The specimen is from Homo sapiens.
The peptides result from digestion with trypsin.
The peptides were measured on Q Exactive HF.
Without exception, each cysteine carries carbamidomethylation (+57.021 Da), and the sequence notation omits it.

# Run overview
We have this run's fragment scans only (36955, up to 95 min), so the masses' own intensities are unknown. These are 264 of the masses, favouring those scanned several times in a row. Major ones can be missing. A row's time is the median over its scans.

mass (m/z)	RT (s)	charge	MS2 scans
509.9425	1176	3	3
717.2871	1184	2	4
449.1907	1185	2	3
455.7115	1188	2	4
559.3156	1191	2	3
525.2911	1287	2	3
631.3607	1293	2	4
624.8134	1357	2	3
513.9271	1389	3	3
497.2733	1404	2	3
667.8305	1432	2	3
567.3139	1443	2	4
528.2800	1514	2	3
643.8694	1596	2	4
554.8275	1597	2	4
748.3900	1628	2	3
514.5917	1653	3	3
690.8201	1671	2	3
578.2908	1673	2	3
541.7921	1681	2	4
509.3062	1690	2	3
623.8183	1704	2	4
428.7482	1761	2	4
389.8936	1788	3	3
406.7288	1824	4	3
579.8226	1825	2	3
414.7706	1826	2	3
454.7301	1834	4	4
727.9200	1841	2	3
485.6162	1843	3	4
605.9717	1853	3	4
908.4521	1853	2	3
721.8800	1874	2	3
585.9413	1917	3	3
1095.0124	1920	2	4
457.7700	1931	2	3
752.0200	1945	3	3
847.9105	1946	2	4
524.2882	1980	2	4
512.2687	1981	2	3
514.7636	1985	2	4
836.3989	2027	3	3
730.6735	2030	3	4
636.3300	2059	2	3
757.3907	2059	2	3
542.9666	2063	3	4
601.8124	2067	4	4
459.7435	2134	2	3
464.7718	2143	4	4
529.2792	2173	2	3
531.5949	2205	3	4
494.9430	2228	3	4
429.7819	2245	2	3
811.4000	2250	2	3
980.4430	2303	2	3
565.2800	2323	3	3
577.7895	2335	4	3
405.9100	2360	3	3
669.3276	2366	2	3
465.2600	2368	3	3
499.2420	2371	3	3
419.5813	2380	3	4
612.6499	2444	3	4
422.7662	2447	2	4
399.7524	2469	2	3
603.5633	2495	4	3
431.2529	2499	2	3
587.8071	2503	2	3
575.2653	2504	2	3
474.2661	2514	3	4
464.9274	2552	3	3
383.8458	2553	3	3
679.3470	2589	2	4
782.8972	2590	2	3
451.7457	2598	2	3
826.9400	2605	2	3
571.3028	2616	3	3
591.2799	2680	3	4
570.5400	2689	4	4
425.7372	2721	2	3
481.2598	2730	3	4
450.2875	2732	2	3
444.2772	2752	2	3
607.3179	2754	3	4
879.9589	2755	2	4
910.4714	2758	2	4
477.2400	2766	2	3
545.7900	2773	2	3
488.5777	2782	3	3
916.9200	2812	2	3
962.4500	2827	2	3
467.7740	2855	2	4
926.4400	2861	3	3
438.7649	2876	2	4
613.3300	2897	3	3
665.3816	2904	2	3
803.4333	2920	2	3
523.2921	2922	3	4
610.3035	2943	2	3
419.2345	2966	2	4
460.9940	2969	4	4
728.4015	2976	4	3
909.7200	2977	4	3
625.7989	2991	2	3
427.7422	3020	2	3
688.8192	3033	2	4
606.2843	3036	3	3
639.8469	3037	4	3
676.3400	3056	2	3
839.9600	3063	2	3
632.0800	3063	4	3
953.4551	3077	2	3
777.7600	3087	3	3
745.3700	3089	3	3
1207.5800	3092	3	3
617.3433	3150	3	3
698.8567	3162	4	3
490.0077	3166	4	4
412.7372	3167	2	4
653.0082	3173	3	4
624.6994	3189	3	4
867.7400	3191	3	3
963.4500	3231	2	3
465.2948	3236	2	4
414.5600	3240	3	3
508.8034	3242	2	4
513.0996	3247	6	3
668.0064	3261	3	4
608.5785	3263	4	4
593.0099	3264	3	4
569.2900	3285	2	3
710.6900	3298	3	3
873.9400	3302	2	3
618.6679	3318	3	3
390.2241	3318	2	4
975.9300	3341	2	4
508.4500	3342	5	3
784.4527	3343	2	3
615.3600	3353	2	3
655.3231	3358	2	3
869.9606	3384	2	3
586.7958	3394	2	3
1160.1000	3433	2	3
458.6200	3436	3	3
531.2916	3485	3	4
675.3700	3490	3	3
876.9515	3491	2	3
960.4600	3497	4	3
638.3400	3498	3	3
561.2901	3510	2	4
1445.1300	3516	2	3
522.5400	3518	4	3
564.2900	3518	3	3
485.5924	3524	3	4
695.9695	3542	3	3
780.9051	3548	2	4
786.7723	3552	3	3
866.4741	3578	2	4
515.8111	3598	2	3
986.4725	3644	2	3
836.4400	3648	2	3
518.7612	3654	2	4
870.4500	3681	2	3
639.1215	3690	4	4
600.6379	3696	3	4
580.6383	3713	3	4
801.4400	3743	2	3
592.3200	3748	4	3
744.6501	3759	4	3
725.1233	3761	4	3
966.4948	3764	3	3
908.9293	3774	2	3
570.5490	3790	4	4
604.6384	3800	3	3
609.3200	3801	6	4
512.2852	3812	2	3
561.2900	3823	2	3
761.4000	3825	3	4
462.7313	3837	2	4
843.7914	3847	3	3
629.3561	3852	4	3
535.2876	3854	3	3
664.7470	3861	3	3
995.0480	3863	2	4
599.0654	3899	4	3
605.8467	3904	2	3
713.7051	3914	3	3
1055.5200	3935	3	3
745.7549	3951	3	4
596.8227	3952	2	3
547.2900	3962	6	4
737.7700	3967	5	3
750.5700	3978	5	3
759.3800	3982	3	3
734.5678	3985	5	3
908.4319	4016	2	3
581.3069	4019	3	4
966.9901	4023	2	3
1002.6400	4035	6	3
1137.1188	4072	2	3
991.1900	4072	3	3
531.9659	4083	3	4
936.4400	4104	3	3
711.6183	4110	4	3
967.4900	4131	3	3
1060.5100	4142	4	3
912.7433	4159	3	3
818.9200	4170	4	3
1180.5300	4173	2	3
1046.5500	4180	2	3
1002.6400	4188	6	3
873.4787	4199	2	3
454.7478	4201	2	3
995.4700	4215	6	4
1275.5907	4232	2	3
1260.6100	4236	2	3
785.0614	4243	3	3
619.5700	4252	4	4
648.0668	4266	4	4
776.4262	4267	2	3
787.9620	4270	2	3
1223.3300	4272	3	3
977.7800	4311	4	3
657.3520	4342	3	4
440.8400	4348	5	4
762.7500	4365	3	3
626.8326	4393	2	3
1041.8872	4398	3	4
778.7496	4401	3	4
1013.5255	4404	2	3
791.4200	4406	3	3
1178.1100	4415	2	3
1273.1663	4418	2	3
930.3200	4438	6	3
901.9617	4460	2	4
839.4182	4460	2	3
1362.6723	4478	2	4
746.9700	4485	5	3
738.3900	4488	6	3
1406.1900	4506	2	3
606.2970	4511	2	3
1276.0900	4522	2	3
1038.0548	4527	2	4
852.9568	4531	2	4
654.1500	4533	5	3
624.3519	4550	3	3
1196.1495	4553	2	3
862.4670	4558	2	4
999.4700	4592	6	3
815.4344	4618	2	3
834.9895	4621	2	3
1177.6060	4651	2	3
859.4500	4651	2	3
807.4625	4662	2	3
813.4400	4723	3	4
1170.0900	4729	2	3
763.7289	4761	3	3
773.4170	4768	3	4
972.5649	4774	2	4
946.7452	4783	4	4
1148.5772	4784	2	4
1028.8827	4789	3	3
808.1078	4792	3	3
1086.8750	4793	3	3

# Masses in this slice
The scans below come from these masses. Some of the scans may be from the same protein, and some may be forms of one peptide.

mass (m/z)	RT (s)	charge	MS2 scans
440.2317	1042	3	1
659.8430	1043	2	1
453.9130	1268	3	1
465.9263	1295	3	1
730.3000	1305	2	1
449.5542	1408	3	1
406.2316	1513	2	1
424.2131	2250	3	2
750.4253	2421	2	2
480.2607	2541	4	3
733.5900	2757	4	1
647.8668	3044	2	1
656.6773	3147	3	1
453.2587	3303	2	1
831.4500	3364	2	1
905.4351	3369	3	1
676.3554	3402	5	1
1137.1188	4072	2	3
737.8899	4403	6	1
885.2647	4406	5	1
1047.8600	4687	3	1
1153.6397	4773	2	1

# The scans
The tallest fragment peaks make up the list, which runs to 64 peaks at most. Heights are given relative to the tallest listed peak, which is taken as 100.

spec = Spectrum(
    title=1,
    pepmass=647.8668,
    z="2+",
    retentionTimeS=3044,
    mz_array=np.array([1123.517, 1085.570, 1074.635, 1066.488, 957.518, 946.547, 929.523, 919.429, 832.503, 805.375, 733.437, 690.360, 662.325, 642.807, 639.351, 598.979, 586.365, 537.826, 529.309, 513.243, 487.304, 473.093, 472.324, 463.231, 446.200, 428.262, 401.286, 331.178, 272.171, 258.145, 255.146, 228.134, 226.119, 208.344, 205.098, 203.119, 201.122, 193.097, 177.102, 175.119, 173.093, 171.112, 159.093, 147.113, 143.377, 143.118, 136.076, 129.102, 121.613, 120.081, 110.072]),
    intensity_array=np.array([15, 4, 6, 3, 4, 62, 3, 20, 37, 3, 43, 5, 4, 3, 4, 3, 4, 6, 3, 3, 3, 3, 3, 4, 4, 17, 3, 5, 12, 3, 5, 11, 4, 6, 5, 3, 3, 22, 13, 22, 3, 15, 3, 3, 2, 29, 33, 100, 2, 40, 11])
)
Peptide candidates:
1. GYKNVFNALIR	near certain, 99%
Labelled peaks:
- 946.55: y8+
- 733.44: y6+
- 120.08: immonium F
- 832.50: y7+
- 136.08: immonium Y
- 175.12: y1+
- 193.10: a2+
- 1074.64: y9+
- 537.83: y9++
- 331.18: b3-H2O+
- 586.37: y5+
- 639.35: precursor-NH3++
- 463.23: b4+
- 446.20: b4-NH3+
- 929.52: y8-NH3+
- 472.32: y4+
- 529.31: y9-NH3++
- 401.29: y3+
Probably co-isolated: AVGFGGDFDGVPR (2+), giving b2+ 171.11, b3+ 228.13, y2+ 272.17, y4+ 428.26, y6+ 690.36, y9+ 919.43, y11+ 1123.52

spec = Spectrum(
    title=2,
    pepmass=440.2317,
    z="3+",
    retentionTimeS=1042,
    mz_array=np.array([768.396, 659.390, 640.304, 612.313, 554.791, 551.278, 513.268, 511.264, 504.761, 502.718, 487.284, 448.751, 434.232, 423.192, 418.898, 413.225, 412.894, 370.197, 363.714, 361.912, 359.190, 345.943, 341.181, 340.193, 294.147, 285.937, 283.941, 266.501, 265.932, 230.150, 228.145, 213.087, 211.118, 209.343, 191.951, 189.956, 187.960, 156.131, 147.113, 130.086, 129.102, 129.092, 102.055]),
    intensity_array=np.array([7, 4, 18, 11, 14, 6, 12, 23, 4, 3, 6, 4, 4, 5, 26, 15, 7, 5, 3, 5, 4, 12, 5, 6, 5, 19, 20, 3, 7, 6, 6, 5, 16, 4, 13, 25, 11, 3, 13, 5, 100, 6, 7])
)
Peptide candidates:
1. ARPDAEKKEM[Oxidation]K	near certain, 99%
Labelled peaks:
- 129.10: y1-H2O+
- 418.90: precursor-CH4SO+++
- 511.26: b5+
- 640.30: b6+
- 211.12: b2-NH3+
- 147.11: y1+
- 513.27: b9++
- 768.40: b7+
- 102.06: immonium E
- 551.28: y4+
- 228.15: b2+
- 487.28: y4-CH4SO+
- 230.15: y2-CH4SO+
- 340.19: y5++
- 294.15: y2+
- 130.09: y1-NH3+
- 423.19: y3+
- 448.75: b8++
- 504.76: b9-NH3++
- 434.23: precursor-H2O+++
- 359.19: y3-CH4SO+

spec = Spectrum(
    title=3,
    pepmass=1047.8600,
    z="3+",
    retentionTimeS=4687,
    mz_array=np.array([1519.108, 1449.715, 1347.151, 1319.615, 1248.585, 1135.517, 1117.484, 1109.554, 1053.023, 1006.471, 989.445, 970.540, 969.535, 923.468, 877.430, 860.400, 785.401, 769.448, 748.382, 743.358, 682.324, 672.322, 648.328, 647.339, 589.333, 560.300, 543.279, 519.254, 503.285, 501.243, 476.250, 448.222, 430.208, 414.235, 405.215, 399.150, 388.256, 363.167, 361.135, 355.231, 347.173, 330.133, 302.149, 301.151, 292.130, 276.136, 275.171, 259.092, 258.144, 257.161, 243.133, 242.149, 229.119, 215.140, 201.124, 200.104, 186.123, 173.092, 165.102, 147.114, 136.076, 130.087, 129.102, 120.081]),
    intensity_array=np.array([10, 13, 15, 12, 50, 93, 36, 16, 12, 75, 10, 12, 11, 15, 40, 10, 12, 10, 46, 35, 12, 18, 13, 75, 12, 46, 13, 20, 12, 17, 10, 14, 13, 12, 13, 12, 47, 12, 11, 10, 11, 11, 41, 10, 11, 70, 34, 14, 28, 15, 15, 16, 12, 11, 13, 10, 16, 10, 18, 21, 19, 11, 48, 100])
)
Peptide candidates:
1. ATFQAYQILIGKDIEEAIEEETSGDLQK picked at isotope +2	near certain, 98%
Labelled peaks:
- 120.08: immonium F
- 1135.52: y10+
- 647.34: y6+
- 1006.47: y9+
- 276.14: internal FQ
- 1248.59: y11+
- 129.10: y1-H2O+
- 388.26: y3+
- 560.30: y5+
- 748.38: y7+
- 302.15: b3-H2O+
- 877.43: y8+
- 1117.48: y10-H2O+
- 275.17: y2+
- 258.14: y2-NH3+
- 147.11: y1+
- 519.25: b5+
- 136.08: immonium Y
- 501.24: b5-H2O+
- 242.15: internal QI
- 186.12: internal GK
- 243.13: internal IE
- 923.47: b8+
- 257.16: y2-H2O+
- 259.09: internal EE
- 448.22: b4+
- 543.28: y5-NH3+
- 430.21: b4-H2O+
- 405.22: internal YQI
- 201.12: internal DI-CO
- 414.24: internal IGKD
- 1319.62: y12+
- 229.12: internal DI
- 363.17: internal QAY
- 682.32: b6+
- 503.29: y4+
- 130.09: y1-NH3+
- 292.13: internal YQ
- 347.17: internal FQA
- 361.14: internal TSGD
- 330.13: internal EEA
- 215.14: internal IE-CO
- 476.25: internal AYQI
- 200.10: internal QA
- 301.15: internal GKD
- 860.40: y8-NH3+
- 989.45: y9-NH3+
- 173.09: b2+

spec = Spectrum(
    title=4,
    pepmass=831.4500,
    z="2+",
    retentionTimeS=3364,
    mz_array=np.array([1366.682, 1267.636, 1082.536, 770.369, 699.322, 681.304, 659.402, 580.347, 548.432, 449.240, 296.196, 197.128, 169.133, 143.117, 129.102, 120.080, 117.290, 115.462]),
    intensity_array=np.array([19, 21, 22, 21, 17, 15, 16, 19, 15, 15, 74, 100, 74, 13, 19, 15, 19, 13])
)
Peptide candidates:
1. [Delta:H(2)C(2)]-AVVVNAAQLASYSQSK	long shot, 35%
Labelled peaks:
- 197.13: b2+
- 169.13: a2+
- 296.20: b3+
- 1082.54: y10+
- 1267.64: y12+
- 770.37: y7+
- 580.35: b6+
- 1366.68: y13+
- 129.10: y1-H2O+
- 699.32: y6+
- 449.24: y4+

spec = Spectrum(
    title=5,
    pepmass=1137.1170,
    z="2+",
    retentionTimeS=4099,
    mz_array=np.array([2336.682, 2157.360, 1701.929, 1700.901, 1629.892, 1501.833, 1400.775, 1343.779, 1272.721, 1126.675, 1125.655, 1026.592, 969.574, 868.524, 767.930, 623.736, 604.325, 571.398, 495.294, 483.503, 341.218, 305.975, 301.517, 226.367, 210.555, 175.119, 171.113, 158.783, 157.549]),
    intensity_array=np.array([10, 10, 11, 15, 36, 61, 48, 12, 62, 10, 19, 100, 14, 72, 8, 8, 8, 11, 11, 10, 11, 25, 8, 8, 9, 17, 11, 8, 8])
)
Peptide candidates:
1. AVIGMTAGATGAFVGTPAEVALIR	near certain, 99%
Labelled peaks:
- 1026.59: y10+
- 868.52: y8+
- 1272.72: y12+
- 1501.83: y15+
- 1400.78: y14+
- 1629.89: y17+
- 1125.66: y11+
- 175.12: y1+
- 969.57: y9+
- 1343.78: y13+
- 571.40: y5+
- 171.11: b2+
- 341.22: b4+

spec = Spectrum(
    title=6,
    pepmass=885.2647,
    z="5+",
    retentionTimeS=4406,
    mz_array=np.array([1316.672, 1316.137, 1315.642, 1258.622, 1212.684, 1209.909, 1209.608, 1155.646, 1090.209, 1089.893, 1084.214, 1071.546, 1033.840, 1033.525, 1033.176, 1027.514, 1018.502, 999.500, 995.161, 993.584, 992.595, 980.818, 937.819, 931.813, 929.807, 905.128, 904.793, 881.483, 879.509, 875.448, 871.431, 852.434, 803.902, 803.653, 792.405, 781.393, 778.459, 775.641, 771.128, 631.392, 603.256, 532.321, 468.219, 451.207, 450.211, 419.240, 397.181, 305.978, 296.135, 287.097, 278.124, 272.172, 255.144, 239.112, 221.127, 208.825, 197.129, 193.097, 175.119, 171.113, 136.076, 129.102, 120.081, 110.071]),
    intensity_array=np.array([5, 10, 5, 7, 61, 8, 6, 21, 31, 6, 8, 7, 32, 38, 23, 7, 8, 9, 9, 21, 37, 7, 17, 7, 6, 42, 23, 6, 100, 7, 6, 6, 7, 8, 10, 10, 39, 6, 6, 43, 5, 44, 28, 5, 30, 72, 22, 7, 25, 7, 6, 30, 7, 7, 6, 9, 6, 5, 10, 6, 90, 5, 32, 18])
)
Peptide candidates:
1. ASHTAPQVLFSHREPPLELKDTDAAVGDNIGYITFVLFPR	near certain, 99%
Labelled peaks:
- 879.51: y7+
- 136.08: immonium Y
- 419.24: y3+
- 1212.68: y10+
- 532.32: y4+
- 631.39: y5+
- 905.13: b25+++ 13C
- 778.46: y6+
- 992.60: y8+
- 120.08: immonium F
- 272.17: y2+
- 450.21: b5-H2O+
- 468.22: b5+
- 296.14: b3+
- 1033.18: b29+++
- 904.79: b25+++
- 397.18: b4+
- 1155.65: y9+
- 110.07: immonium H
- 937.82: b26+++
- 781.39: b14++
- 175.12: y1+
- 792.41: b8+
- 999.50: b18++
- 995.16: b28+++
- 255.14: y2-NH3+
- 287.10: internal GDN
- 1258.62: b12-H2O+
- 239.11: internal HT
- 171.11: internal AV
- 1089.89: b31+++
- 278.12: b3-H2O+

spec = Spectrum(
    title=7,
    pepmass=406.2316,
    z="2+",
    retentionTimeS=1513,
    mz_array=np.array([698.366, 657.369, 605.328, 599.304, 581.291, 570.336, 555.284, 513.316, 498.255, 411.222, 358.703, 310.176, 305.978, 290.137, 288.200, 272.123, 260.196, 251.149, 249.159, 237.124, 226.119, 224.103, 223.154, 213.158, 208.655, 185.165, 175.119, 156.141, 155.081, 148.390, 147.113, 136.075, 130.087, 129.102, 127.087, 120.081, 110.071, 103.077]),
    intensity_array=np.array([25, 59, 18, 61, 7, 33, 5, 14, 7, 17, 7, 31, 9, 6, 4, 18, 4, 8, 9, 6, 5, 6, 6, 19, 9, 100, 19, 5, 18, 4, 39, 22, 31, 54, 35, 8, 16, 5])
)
Peptide candidates:
1. IVTSTYK	near certain, 99%
Labelled peaks:
- 185.17: a2+
- 599.30: y5+
- 129.10: y1-H2O+
- 147.11: y1+
- 310.18: y2+
- 130.09: y1-NH3+
- 698.37: y6+
- 136.08: immonium Y
- 213.16: b2+
- 272.12: internal TST-H2O
- 411.22: y3+
- 498.26: y4+
- 581.29: y5-H2O+
- 290.14: internal TST

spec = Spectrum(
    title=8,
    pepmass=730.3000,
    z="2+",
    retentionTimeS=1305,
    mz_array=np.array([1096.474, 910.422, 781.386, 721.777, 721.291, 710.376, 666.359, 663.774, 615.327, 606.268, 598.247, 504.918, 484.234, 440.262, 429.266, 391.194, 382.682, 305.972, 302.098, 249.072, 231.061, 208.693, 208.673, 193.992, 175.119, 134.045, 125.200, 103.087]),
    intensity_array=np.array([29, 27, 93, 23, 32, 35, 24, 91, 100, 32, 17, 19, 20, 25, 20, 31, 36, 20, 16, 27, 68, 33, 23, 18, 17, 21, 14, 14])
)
Peptide candidates:
1. [Delta:H(2)C(2)]-KREPEDEGEDDD	very likely, 90%
Labelled peaks:
- 781.39: b6+
- 663.77: b11++
- 231.06: y2-H2O+
- 382.68: b6-NH3++
- 606.27: b10++
- 721.29: precursor-H2O++
- 391.19: b6++
- 1096.47: b9+
- 910.42: b7+
- 249.07: y2+
- 440.26: b3+
- 666.36: b5+
- 721.78: precursor-NH3++
- 134.05: y1+
- 484.23: b8++
- 302.10: internal DEG

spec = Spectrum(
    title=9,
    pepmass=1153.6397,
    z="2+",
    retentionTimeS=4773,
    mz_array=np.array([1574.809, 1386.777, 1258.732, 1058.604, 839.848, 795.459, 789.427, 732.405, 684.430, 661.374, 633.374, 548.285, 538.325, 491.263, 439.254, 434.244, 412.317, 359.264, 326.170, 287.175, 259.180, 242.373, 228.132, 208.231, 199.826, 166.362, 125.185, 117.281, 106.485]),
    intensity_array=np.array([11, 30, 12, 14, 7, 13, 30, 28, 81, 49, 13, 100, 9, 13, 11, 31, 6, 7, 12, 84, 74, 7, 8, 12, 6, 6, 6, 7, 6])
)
Peptide candidates:
1. [Delta:H(2)C(2)]-FLFGGLAGMGATVFVQPLDLVK	very likely, 90%
Labelled peaks:
- 548.29: b5+
- 287.18: b2+
- 684.43: y6+
- 259.18: a2+
- 661.37: b6+
- 434.24: b3+
- 1386.78: y13+
- 789.43: b8+
- 732.41: b7+
- 1058.60: y9+
- 491.26: b4+
- 633.37: a6+
- 795.46: y7-NH3+
- 1258.73: y11+
- 326.17: internal PLD
- 439.25: internal PLDL
- 538.33: internal PLDLV
- 228.13: internal VQ
- 359.26: y3+

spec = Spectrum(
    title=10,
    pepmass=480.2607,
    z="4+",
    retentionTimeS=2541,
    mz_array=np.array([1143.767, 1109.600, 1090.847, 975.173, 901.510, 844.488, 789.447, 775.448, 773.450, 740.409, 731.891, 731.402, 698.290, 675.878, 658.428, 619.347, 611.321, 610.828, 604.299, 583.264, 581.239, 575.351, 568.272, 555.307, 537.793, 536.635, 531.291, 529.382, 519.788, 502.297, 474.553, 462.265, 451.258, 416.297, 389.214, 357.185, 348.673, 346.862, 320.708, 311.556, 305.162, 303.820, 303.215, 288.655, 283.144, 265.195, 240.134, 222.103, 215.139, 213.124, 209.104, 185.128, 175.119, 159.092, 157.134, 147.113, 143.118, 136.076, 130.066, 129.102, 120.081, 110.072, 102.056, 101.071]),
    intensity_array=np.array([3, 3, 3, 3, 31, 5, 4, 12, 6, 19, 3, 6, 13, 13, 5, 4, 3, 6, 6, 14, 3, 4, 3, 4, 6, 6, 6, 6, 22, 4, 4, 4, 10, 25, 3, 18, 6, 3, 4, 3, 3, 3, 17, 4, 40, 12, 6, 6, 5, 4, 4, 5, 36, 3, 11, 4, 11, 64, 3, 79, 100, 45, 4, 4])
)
Peptide candidates:
1. FYKELQAHGADELLKR	near certain, 99%
Labelled peaks:
- 120.08: immonium F
- 136.08: immonium Y
- 110.07: immonium H
- 283.14: a2+
- 175.12: y1+
- 901.51: y8+
- 416.30: y3+
- 519.79: y9++
- 740.41: y13++
- 303.22: y2+
- 675.88: y12++
- 265.20: y4++
- 451.26: y8++
- 773.45: y6+
- 610.83: y11-NH3++
- 536.64: y14+++
- 529.38: y4+
- 731.40: y13-H2O++
- 844.49: y7+
- 658.43: y5+
- 209.10: internal AH
- 102.06: immonium E
- 555.31: y10++
- 101.07: immonium Q
- 320.71: y5-H2O++
- 346.86: y9+++
- 731.89: y13-NH3++
- 1109.60: y10+
- 568.27: b4+

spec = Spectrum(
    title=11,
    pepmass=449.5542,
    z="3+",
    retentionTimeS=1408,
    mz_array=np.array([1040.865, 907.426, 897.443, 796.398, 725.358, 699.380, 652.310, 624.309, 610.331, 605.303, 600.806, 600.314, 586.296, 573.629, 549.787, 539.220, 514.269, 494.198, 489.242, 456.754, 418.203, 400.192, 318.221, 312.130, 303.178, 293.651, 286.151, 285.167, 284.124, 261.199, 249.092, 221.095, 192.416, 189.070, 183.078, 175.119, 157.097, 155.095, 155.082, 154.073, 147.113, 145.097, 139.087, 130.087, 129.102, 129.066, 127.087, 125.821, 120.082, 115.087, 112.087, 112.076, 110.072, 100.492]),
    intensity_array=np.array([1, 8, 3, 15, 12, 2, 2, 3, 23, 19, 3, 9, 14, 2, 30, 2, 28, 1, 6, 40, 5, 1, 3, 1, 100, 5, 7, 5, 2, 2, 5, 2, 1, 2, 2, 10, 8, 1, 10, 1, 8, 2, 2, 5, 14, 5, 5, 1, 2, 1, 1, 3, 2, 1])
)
Peptide candidates:
1. M[Oxidation]TADGRLPADQR	near certain, 99%
Labelled peaks:
- 303.18: y2+
- 456.75: y8++
- 549.79: y10++
- 514.27: y9++
- 586.30: y5+
- 175.12: y1+
- 600.31: y11++
- 286.15: y2-NH3+
- 489.24: y4+
- 293.65: y5++
- 285.17: y2-H2O+
- 249.09: b2+
- 418.20: y3+
- 221.10: a2+
- 699.38: y6+
- 284.12: internal PAD
- 400.19: y3-H2O+
- 112.09: immonium R-NH3

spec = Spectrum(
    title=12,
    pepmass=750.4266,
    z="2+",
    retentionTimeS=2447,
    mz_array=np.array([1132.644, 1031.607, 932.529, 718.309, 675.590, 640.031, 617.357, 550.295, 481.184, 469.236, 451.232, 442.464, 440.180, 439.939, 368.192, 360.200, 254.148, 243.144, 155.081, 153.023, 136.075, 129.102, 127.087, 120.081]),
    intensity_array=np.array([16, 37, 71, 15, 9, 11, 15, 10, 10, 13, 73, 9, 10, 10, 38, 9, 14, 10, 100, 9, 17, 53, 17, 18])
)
Peptide candidates:
1. [Delta:H(2)C(2)]-AGVNTVTTLVENKK	toss-up, 40%
Labelled peaks:
- 155.08: b2+
- 451.23: b5-H2O+
- 932.53: y8+
- 129.10: y1-H2O+
- 368.19: b4+
- 1031.61: y9+
- 127.09: a2+
- 1132.64: y10+
- 617.36: y5+
- 254.15: b3+
- 469.24: b5+
- 550.30: b6-H2O+
- 243.14: internal NK

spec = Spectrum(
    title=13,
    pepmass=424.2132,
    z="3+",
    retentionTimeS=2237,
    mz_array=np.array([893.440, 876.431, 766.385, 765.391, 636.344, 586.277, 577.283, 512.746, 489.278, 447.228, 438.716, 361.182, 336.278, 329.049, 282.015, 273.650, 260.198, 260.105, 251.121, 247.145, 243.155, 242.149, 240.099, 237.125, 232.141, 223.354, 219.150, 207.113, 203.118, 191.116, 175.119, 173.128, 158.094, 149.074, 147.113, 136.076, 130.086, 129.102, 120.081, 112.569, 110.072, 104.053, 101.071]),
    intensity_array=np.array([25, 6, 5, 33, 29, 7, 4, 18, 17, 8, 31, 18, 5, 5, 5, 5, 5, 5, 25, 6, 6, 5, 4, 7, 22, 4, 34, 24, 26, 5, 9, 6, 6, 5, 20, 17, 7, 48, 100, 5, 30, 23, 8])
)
Peptide candidates:
1. VFMQEFKEGR	near certain, 99%
Labelled peaks:
- 120.08: immonium F
- 219.15: a2+
- 765.39: y6+
- 438.72: y7-NH3++
- 636.34: y5+
- 893.44: y7+
- 104.05: immonium M
- 232.14: y2+
- 512.75: y8++
- 361.18: y3+
- 489.28: y4+
- 175.12: y1+
- 447.23: y7++
- 101.07: immonium Q
- 586.28: y9++
- 158.09: y1-NH3+
- 876.43: y7-NH3+
- 247.15: b2+
- 260.11: internal MQ
- 577.28: y9-H2O++

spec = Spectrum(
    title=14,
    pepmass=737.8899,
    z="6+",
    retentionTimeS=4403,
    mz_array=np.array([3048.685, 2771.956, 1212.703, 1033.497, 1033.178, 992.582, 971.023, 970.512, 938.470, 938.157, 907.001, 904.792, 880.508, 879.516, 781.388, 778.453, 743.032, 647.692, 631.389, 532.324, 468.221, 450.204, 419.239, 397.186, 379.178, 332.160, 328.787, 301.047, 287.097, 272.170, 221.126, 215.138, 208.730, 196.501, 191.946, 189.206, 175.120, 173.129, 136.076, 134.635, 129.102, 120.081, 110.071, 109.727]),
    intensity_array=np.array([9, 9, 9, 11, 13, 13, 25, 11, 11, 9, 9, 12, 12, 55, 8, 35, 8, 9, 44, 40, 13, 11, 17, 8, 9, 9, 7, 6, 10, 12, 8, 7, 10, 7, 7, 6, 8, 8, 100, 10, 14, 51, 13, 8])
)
Same neutral mass as scan 6, at another charge and at about the same time. Shared peaks include scan 6's y1+, y2+, y3+, y4+, y5+, y6+, y7+ and y8+.
Peptide candidates:
1. ASHTAPQVLFSHREPPLELKDTDAAVGDNIGYITFVLFPR	very likely, 90%
Labelled peaks:
- 136.08: immonium Y
- 879.52: y7+
- 120.08: immonium F
- 631.39: y5+
- 532.32: y4+
- 778.45: y6+
- 419.24: y3+
- 468.22: b5+
- 110.07: immonium H
- 992.58: y8+
- 1033.18: b29+++
- 904.79: b25+++
- 272.17: y2+
- 450.20: b5-H2O+
- 287.10: internal GDN
- 379.18: b4-H2O+
- 397.19: b4+
- 781.39: b14++
- 175.12: y1+
- 215.14: internal IT

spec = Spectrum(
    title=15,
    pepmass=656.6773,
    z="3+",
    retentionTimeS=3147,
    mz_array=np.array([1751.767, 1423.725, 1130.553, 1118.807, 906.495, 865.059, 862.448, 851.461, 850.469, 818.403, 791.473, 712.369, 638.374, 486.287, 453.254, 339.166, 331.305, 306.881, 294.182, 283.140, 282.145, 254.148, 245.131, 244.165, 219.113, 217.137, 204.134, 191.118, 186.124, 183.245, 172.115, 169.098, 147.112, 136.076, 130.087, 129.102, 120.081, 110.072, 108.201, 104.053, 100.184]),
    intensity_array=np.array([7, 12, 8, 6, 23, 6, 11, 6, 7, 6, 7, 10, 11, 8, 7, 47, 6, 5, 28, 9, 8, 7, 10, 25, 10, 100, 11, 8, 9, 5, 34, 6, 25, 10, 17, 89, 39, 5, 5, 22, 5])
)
Peptide candidates:
1. MIDGKPEYKN[Deamidated]GLDVLFK	very likely, 90%
Labelled peaks:
- 217.14: a2+
- 129.10: y1-H2O+
- 120.08: immonium F
- 294.18: y2+
- 147.11: y1+
- 906.50: y8+
- 104.05: immonium M
- 130.09: y1-NH3+
- 1423.73: y12+
- 204.13: y3++
- 862.45: y15++
- 245.13: b2+
- 712.37: y12++
- 136.08: immonium Y
- 186.12: internal GK
- 791.47: y7+

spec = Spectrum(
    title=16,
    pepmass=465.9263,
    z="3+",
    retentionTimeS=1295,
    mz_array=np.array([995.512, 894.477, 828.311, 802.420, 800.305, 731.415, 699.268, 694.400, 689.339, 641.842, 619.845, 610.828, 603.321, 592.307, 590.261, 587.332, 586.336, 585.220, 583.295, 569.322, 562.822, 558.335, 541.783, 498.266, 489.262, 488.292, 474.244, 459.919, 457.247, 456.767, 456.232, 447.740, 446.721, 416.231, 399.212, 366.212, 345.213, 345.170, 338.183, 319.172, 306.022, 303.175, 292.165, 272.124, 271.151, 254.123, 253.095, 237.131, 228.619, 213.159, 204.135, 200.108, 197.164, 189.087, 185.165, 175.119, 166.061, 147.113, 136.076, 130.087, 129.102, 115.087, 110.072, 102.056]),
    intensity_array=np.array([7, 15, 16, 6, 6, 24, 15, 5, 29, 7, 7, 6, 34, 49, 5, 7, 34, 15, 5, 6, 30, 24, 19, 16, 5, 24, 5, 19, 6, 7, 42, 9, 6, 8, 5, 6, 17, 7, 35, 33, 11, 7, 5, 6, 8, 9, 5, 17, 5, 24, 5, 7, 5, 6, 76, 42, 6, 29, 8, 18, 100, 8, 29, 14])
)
Compared with scan 7, this peptide measures about 584.31 Da heavier. Shared peaks include that scan's b2+. Moved by the same mass: that scan's y1+ to 731.42 (y7+ here), y2+ to 894.48 (y8+ here).
Peptide candidates:
1. IVTSTYKDGKGAR	near certain, 99%
Labelled peaks:
- 185.17: a2+
- 592.31: y11++
- 175.12: y1+
- 603.32: y6+
- 488.29: y5+
- 213.16: b2+
- 731.42: y7+
- 541.78: y10++
- 459.92: precursor-H2O+++
- 498.27: y9++
- 894.48: y8+
- 447.74: y8++
- 136.08: immonium Y
- 641.84: y12++
- 303.18: y3+
- 366.21: y7++
- 489.26: y9-H2O++
- 583.30: y11-H2O++
- 474.24: b9-H2O++

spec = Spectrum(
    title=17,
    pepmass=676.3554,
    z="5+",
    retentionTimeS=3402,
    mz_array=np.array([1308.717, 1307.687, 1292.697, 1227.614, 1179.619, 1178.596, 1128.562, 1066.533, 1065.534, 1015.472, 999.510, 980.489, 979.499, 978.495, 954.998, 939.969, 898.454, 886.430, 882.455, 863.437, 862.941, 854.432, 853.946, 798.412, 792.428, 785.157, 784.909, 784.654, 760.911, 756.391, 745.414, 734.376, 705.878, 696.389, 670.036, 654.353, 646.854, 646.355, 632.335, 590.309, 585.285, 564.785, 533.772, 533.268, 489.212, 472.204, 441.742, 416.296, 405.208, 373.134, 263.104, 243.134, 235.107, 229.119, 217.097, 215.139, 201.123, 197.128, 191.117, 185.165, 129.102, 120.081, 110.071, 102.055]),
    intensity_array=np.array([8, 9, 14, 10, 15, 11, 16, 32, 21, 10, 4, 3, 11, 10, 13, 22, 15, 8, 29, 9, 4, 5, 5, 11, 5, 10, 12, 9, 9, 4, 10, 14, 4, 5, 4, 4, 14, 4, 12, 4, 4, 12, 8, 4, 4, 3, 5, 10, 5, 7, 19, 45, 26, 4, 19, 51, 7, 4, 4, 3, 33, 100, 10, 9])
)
Peptide candidates:
1. LELSDNRVSGGLEVLAEKCPNLTHLNLSGNK	very likely, 90%
Labelled peaks:
- 215.14: a2+
- 243.13: b2+
- 129.10: y1-H2O+
- 1128.56: b11+
- 898.45: y16++
- 734.38: y13++
- 955.00: y17++
- 564.79: b11++
- 632.34: y6+
- 798.41: y14++
- 110.07: immonium H
- 745.41: y7+
- 1307.69: y12+
- 102.06: immonium E
- 853.95: y15-H2O++
- 405.21: y4+
- 854.43: y15-NH3++
- 441.74: y8++
- 862.94: y15++
- 489.21: internal AEKC
- 654.35: y12++
- 670.04: y18+++
Probably co-isolated: FDGGEEVLISGEFNDLRK (3+), giving b2+ 263.10, y3+ 416.30, y6+ 792.43, y8+ 978.50, y9+ 1065.53

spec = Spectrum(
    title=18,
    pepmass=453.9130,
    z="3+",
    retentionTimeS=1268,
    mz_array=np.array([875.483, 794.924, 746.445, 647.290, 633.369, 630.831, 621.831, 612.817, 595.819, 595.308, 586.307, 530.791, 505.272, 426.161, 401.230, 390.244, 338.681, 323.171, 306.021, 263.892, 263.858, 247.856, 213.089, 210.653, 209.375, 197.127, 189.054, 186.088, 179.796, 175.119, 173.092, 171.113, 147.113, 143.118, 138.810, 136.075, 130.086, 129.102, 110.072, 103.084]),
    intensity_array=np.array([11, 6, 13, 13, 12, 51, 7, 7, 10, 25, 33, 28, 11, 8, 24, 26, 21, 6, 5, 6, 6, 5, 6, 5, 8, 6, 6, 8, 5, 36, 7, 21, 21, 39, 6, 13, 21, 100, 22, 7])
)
Peptide candidates:
1. VAEGQELKDKSR	near certain, 99%
Labelled peaks:
- 630.83: y11++
- 143.12: a2+
- 175.12: y1+
- 586.31: y10-H2O++
- 530.79: y9++
- 390.24: y3+
- 595.31: y10++
- 171.11: b2+
- 746.45: y6+
- 633.37: y5+
- 505.27: y4+
- 875.48: y7+
- 186.09: internal GQ
- 621.83: y11-H2O++

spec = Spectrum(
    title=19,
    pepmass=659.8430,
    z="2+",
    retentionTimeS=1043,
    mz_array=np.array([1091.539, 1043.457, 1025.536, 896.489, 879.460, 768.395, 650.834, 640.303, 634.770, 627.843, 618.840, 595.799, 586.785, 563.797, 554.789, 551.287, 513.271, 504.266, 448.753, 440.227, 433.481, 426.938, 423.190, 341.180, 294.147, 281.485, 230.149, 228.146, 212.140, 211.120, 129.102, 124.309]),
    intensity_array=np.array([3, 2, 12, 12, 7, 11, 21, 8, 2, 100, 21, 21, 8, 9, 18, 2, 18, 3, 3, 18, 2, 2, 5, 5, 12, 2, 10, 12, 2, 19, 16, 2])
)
Same neutral mass as scan 2, at another charge and at about the same time. The peaks in common include scan 2's b2+, b6+, b7+, b8++, b9++, y2+, y3+ and y4+.
Peptide candidates:
1. ARPDAEKKEM[Oxidation]K	near certain, 99%
Labelled peaks:
- 627.84: precursor-CH4SO++
- 650.83: precursor-H2O++
- 211.12: b2-NH3+
- 440.23: b4+
- 513.27: b9++
- 129.10: y1-H2O+
- 294.15: y2+
- 896.49: b8+
- 1025.54: b9+
- 228.15: b2+
- 768.40: b7+
- 230.15: y2-CH4SO+
- 586.79: b10++
- 640.30: b6+
- 879.46: y7+
- 423.19: y3+
- 504.27: b9-H2O++
- 448.75: b8++
- 1091.54: y9+
- 551.29: y4+

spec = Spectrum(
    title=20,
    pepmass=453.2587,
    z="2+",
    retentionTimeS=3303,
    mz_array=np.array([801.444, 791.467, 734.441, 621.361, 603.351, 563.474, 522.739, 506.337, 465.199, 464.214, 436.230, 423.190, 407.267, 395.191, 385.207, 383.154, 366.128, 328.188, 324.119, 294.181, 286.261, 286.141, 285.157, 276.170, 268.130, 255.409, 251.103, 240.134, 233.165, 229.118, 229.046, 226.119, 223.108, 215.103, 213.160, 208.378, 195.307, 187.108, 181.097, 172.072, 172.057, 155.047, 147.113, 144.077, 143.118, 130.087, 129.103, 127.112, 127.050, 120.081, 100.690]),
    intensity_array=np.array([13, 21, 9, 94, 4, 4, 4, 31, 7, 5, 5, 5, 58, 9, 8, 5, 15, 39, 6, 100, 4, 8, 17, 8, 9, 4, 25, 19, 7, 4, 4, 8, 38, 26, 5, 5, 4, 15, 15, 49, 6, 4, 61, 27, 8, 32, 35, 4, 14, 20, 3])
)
Relative to scan 15, the neutral mass is about 1062.51 Da lighter. Shared peaks include scan 15's y1+, y2+ and y7+.
Peptide candidates:
1. NGLDVLFK	near certain, 99%
Labelled peaks:
- 294.18: y2+
- 621.36: y5+
- 147.11: y1+
- 407.27: y3+
- 172.07: b2+
- 328.19: internal LDV
- 129.10: y1-H2O+
- 130.09: y1-NH3+
- 506.34: y4+
- 144.08: a2+
- 215.10: internal DV
- 791.47: y7+
- 120.08: immonium F
- 285.16: b3+
- 187.11: internal DV-CO
- 268.13: b3-NH3+
- 734.44: y6+
- 276.17: y2-H2O+
- 286.14: internal GLD
- 385.21: internal GLDV
- 213.16: internal VL
- 383.15: b4-NH3+
- 603.35: y5-H2O+
- 155.05: b2-NH3+
- 229.12: internal LD

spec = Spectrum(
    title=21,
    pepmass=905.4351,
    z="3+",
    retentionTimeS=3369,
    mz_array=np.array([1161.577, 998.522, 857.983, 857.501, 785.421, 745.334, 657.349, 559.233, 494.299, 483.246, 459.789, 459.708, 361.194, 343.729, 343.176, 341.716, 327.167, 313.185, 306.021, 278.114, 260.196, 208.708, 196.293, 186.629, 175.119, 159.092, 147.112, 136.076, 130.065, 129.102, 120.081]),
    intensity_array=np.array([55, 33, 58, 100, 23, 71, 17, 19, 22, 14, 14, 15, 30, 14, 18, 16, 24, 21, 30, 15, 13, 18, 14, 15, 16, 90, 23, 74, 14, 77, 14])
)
Peptide candidates:
1. GVWSM[Oxidation]PSKYSEEGVYNVQYSFIK	very likely, 90%
Labelled peaks:
- 159.09: immonium W
- 129.10: a2+
- 136.08: immonium Y
- 1161.58: y9+
- 998.52: y8+
- 785.42: y6+
- 147.11: y1+
- 494.30: y4+
- 313.19: internal PSK
- 559.23: b5-H2O+
- 343.18: b3+
- 657.35: y5+
- 278.11: internal YN
- 120.08: immonium F
- 260.20: y2+

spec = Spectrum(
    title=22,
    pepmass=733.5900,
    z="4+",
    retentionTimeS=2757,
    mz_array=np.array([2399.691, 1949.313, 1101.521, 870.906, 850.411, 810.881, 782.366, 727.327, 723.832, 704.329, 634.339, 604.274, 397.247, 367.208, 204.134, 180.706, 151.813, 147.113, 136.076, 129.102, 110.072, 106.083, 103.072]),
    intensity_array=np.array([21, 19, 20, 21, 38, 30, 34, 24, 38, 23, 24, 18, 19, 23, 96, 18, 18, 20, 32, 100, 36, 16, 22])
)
Peptide candidates:
1. SLGHACIRFDYSGVGSSDGNSEESTLGK picked at isotope +1	likely, 80%
2. SLGHACIRFDYSGVGSSDGN[Deamidated]SEESTLGK	long shot, 5%
Either deamidation, or the instrument picked a heavier isotope.
Labelled peaks under the best match:
- 129.10: y1-H2O+
- 204.13: y2+
- 850.41: y8+
- 723.83: b13-H2O++
- 110.07: immonium H
- 782.37: b14++
- 136.08: immonium Y
- 810.88: b15++
- 634.34: y6+
- 704.33: b12++
- 147.11: y1+

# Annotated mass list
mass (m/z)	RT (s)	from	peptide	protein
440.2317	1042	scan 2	ARPDAEKKEM[Oxidation]K	ARPC2
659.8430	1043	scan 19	ARPDAEKKEM[Oxidation]K	ARPC2
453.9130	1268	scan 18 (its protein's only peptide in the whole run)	VAEGQELKDKSR	TM7SF2 (rests on one peptide)
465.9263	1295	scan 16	IVTSTYKDGKGAR	CTSZ
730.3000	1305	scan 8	[Delta:H(2)C(2)]-KREPEDEGEDDD	ANP32A
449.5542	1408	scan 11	M[Oxidation]TADGRLPADQR	SLC25A11
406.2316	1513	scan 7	IVTSTYK	CTSZ
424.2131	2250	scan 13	VFMQEFKEGR	ARPC2
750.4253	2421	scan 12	[Delta:H(2)C(2)]-AGVNTVTTLVENKK (only a guess)	RPL7A, if the peptide is right
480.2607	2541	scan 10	FYKELQAHGADELLKR	ARPC2
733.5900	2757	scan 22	SLGHACIRFDYSGVGSSDGNSEESTLGK picked at isotope +1 (uncertain)	ABHD10
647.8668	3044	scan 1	GYKNVFNALIR	SLC25A11
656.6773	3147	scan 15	MIDGKPEYKN[Deamidated]GLDVLFK	SLC25A11
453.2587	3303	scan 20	NGLDVLFK	SLC25A11
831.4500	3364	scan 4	[Delta:H(2)C(2)]-AVVVNAAQLASYSQSK (only a guess)	SLC25A11, if the peptide is right
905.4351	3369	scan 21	GVWSM[Oxidation]PSKYSEEGVYNVQYSFIK	ABHD10
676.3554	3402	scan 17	LELSDNRVSGGLEVLAEKCPNLTHLNLSGNK	ANP32A
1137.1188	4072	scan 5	AVIGMTAGATGAFVGTPAEVALIR	SLC25A11
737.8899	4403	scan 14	ASHTAPQVLFSHREPPLELKDTDAAVGDNIGYITFVLFPR	ARPC2
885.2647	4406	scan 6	ASHTAPQVLFSHREPPLELKDTDAAVGDNIGYITFVLFPR	ARPC2
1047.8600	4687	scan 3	ATFQAYQILIGKDIEEAIEEETSGDLQK picked at isotope +2	ANXA13
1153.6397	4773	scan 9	[Delta:H(2)C(2)]-FLFGGLAGMGATVFVQPLDLVK	SLC25A11

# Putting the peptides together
- Scans 1, 5, 9, 11, 15 and 20: 6 peptides of Mitochondrial 2-oxoglutarate/malate carrier protein (SLC25A11, Q02978). These scans cover residues 25-46, 123-158, 160-170 and 252-268 of its 314 residues. Scan 4 may belong here too.
- Scans 2, 6, 10, 13, 14 and 19: 4 peptides of Actin-related protein 2/3 complex subunit 2 (ARPC2, O15144). These scans cover residues 63-78, 180-189, 191-230 and 280-290 of its 300 residues.
- Scans 7 and 16: 2 peptides of Cathepsin Z (CTSZ, Q9UBR2). These scans cover residues 275-287 of its 303 residues.
- Scans 8 and 17: 2 peptides of Acidic leucine-rich nuclear phosphoprotein 32 family member A (ANP32A, P39687). These scans cover residues 69-99 and 238-249 of its 249 residues.
- Scans 21 and 22: 2 peptides of Palmitoyl-protein thioesterase ABHD10, mitochondrial (ABHD10, Q9NUJ1). These scans cover residues 102-129 and 201-223 of its 306 residues.